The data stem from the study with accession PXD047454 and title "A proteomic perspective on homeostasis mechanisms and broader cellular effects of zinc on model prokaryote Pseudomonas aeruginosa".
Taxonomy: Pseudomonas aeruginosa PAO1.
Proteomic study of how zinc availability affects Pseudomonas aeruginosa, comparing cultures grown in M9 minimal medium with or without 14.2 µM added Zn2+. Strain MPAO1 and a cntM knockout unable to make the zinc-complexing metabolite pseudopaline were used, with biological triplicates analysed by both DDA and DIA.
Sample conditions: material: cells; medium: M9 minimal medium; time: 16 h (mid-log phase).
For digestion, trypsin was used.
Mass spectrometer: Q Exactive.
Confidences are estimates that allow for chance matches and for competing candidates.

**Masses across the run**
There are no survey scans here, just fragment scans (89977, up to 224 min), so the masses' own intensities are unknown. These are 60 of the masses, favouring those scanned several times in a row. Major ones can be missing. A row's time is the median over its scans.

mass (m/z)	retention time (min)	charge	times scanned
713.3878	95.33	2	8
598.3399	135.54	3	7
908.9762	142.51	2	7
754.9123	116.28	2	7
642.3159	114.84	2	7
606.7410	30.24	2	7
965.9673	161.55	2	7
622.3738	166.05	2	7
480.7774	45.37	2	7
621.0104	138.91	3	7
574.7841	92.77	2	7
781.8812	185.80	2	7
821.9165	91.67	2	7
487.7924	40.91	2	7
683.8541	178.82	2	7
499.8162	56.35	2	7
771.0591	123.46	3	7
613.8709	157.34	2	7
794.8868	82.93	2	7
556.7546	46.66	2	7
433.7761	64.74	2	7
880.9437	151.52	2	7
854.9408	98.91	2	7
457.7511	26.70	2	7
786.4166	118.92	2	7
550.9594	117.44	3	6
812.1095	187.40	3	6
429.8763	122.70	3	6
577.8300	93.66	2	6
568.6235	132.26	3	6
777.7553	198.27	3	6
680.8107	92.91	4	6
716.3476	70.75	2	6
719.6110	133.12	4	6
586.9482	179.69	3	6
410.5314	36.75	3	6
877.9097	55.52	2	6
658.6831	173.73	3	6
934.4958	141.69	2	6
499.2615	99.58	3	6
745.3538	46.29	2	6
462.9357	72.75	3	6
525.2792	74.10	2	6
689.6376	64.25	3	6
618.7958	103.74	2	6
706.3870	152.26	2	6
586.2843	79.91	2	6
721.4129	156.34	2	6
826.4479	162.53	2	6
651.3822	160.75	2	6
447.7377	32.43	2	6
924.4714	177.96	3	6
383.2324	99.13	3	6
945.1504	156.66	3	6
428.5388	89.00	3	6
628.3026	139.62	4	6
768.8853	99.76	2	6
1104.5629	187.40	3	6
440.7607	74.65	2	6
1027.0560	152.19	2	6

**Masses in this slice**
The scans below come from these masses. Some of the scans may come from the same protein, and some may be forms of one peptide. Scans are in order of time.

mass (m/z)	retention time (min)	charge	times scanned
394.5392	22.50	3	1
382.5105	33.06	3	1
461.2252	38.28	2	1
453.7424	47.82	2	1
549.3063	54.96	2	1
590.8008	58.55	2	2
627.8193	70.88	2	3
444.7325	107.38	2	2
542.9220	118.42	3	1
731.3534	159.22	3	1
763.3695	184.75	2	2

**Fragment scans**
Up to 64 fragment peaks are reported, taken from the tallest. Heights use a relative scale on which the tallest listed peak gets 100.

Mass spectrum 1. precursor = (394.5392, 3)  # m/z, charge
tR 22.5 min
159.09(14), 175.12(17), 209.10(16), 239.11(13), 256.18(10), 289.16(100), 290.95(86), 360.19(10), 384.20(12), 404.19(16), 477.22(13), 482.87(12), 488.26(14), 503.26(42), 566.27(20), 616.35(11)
Peptide matches:
1. HAASQAIVDNR, high
Fragment ions: {"175.12": "y1", "209.10": "b2", "239.11": "b5-18^2+", "289.16": "y2", "404.19": "y3", "477.22": "b5-18", "503.26": "y4", "566.27": "b6"}

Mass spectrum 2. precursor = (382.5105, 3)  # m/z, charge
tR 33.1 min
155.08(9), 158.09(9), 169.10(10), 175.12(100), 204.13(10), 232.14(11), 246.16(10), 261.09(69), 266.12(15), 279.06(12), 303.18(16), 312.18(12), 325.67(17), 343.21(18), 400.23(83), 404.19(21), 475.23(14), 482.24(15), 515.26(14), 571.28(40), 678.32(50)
Peptide matches:
1. AM[Oxidation]AGHFDPAGR, high
Fragment ions: {"155.08": "b2-64", "158.09": "y1-17", "169.10": "int(PA)", "175.12": "y1", "232.14": "y2", "266.12": "int(AGH)", "303.18": "y3", "400.23": "y4", "515.26": "y5"}

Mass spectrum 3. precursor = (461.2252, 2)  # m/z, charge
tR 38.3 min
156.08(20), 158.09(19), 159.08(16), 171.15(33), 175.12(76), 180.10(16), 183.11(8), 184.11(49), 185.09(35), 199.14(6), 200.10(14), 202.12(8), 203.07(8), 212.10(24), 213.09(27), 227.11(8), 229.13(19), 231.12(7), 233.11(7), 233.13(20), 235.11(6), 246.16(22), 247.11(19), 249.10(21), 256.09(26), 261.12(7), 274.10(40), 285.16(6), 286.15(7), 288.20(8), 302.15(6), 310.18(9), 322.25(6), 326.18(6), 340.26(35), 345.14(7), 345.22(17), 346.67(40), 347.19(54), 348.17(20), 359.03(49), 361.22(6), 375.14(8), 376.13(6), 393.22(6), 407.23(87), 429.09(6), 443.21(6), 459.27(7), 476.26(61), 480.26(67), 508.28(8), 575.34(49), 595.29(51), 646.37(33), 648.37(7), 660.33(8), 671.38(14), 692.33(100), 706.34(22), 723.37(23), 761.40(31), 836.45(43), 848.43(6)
Peptide matches:
1. QTPDSFAR, high
Fragment ions: {"158.09": "y1-17", "175.12": "y1", "202.12": "a2", "212.10": "b2-18", "213.09": "b2-17", "229.13": "y2-17", "246.16": "y2", "346.67": "y6^2+", "393.22": "y3", "480.26": "y4", "595.29": "y5", "692.33": "y6"}

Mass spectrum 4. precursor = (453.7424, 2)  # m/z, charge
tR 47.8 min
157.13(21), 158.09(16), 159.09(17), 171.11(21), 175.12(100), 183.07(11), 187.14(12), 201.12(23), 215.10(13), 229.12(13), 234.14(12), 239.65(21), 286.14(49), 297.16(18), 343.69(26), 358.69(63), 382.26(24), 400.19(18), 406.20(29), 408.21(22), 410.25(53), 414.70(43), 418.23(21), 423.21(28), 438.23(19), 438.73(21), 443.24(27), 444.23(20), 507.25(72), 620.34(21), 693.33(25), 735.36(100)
Peptide matches:
1. GIDITSSGR as its M+1 isotope, fairly high
Fragment ions: {"158.09": "y1-17", "171.11": "b2", "175.12": "y1", "201.12": "int(ID-28)", "229.12": "int(ID)", "286.14": "b3", "406.20": "y4", "444.23": "prec-18^2+", "507.25": "y5", "620.34": "y6", "735.36": "y7"}

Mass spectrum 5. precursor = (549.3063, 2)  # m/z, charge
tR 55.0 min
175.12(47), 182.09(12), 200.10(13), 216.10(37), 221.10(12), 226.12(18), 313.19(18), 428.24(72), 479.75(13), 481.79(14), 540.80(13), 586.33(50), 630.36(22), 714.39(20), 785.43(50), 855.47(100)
Peptide matches:
1. QALAQGGSLPR, high
Fragment ions: {"175.12": "y1", "182.09": "b2-18", "200.10": "b2", "313.19": "b3", "540.80": "prec-17^2+", "586.33": "y6", "714.39": "y7", "785.43": "y8"}

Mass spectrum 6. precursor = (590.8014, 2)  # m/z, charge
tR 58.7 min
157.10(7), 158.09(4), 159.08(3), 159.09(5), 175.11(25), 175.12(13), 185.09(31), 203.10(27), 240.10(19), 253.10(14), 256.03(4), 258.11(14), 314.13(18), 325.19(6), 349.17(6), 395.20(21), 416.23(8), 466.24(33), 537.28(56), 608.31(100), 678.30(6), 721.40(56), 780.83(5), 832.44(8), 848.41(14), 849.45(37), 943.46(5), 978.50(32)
Peptide matches:
1. TTEQLAAAGYR, high
Fragment ions: {"158.09": "y1-17", "175.11": "a2", "175.12": "y1", "185.09": "b2-18", "203.10": "b2", "240.10": "int(EQ-18)", "258.11": "int(EQ)", "314.13": "b3-18", "395.20": "y3", "466.24": "y4", "537.28": "y5", "608.31": "y6", "721.40": "y7", "832.44": "y8-17", "849.45": "y8", "978.50": "y9"}

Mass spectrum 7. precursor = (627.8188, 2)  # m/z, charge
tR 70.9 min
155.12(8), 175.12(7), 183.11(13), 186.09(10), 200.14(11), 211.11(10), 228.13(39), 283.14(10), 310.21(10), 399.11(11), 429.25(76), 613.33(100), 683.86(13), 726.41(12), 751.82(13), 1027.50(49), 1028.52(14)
Peptide matches:
1. INADDLPSPGQK, fairly high
Fragment ions: {"186.09": "int(NA)", "200.14": "a2", "211.11": "b2-17", "228.13": "b2", "283.14": "int(PGQ)", "429.25": "y4", "613.33": "y6", "726.41": "y7", "1027.50": "y10"}

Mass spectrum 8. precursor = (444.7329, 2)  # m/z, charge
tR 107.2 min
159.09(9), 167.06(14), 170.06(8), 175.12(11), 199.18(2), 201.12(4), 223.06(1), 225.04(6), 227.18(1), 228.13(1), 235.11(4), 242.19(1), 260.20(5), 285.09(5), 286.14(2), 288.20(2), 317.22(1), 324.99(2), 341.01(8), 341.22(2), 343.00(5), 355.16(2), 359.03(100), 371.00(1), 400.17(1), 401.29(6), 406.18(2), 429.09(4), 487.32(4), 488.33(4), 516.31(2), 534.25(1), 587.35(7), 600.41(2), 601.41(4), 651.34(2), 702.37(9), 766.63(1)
Peptide matches:
1. WDADLIR, high
Fragment ions: {"159.09": "imm. W", "175.12": "y1", "288.20": "y2", "401.29": "y3", "516.31": "y4", "587.35": "y5", "702.37": "y6"}

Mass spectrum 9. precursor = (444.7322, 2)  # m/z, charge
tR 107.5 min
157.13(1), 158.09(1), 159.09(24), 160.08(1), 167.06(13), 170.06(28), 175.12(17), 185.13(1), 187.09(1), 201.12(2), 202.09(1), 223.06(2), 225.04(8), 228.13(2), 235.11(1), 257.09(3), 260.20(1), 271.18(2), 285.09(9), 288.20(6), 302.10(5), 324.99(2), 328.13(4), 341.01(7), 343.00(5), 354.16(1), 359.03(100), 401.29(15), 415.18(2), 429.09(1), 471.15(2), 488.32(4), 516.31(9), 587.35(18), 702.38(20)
Same precursor as scan 8 and at about the same time. The peaks in common include scan 8's y1, y2, y3, y4, y5 and y6.
Peptide matches:
1. WDADLIR, high
Fragment ions: {"158.09": "y1-17", "159.09": "imm. W", "175.12": "y1", "271.18": "y2-17", "288.20": "y2", "302.10": "int(DAD)", "401.29": "y3", "516.31": "y4", "587.35": "y5", "702.38": "y6"}

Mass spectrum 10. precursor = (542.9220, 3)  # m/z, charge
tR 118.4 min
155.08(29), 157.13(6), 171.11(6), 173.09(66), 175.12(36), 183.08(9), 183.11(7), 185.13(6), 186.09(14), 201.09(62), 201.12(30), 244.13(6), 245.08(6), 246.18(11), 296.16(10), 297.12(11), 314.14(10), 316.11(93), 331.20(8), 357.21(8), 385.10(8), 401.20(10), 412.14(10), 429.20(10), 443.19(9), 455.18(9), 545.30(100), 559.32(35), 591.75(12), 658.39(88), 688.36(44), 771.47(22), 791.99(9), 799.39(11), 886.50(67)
Peptide matches: unassigned

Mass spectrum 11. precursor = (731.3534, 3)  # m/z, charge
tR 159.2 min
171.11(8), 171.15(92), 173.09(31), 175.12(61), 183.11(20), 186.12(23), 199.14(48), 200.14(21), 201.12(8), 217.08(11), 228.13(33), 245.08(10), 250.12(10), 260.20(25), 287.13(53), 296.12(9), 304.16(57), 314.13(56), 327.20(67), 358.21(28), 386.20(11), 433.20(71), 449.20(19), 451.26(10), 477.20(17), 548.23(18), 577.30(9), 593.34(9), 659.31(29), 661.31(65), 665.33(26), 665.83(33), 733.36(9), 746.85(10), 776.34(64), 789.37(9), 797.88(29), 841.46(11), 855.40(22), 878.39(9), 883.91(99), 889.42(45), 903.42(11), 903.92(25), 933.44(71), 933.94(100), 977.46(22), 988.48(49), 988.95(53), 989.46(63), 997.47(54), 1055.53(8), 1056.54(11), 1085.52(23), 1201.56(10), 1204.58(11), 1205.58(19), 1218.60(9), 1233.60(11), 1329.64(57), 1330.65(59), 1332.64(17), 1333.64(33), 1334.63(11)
Peptide matches: no reliable match
Some peaks fit a peptide that may have been co-isolated: TANVPTDYPFEDFKDIYR/3 at m/z 731.02, with b2 173.09, y1 175.12, b3 287.13, b4 386.20, y3 451.26, y6 841.46, y10 1329.64

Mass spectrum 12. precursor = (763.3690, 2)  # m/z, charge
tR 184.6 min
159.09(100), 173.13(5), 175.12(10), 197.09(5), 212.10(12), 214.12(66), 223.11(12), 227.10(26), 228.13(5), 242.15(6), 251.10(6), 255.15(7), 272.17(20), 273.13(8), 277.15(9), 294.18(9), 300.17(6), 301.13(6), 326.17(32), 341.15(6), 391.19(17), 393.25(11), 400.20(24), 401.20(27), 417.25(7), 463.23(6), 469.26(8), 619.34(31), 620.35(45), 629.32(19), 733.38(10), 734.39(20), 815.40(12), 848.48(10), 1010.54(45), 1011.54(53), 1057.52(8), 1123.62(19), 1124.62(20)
Peptide matches:
1. SYFAELWPDLER, high
Fragment ions: {"159.09": "imm. W", "175.12": "y1", "223.11": "a2", "251.10": "b2", "326.17": "int(PDL)", "417.25": "y3", "629.32": "y5", "815.40": "y6", "1057.52": "y8"}

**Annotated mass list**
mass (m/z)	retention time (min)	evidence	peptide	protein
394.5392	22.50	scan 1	HAASQAIVDNR	FAD-binding PCMH-type domain-containing protein (Q9HZI0)
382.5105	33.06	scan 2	AM[Oxidation]AGHFDPAGR	FAD-binding PCMH-type domain-containing protein (Q9HZI0)
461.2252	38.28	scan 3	QTPDSFAR	hemN
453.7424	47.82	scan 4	GIDITSSGR as its M+1 isotope	hemN
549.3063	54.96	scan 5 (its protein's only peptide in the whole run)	QALAQGGSLPR	DUF2868 domain-containing protein (Q9I6E8) (rests on one peptide)
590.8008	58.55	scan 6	TTEQLAAAGYR	hemN
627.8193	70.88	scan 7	INADDLPSPGQK	hemN
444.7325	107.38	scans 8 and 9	WDADLIR	hemN
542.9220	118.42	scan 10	unassigned	-
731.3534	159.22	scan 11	unassigned	-
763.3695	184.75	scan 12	SYFAELWPDLER	hemN

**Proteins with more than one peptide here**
- Scans 1 and 2: 2 peptides of FAD-binding PCMH-type domain-containing protein (PA3026, Q9HZI0). These scans cover residues 471-481 and 512-522 of its 531 residues.
- Scans 3, 4, 6, 7, 8, 9 and 12: 6 peptides of Oxygen-independent coproporphyrinogen III oxidase (hemN, P77915). These scans cover residues 7-13, 221-228, 259-270, 277-287, 402-413 and 426-434 of its 460 residues.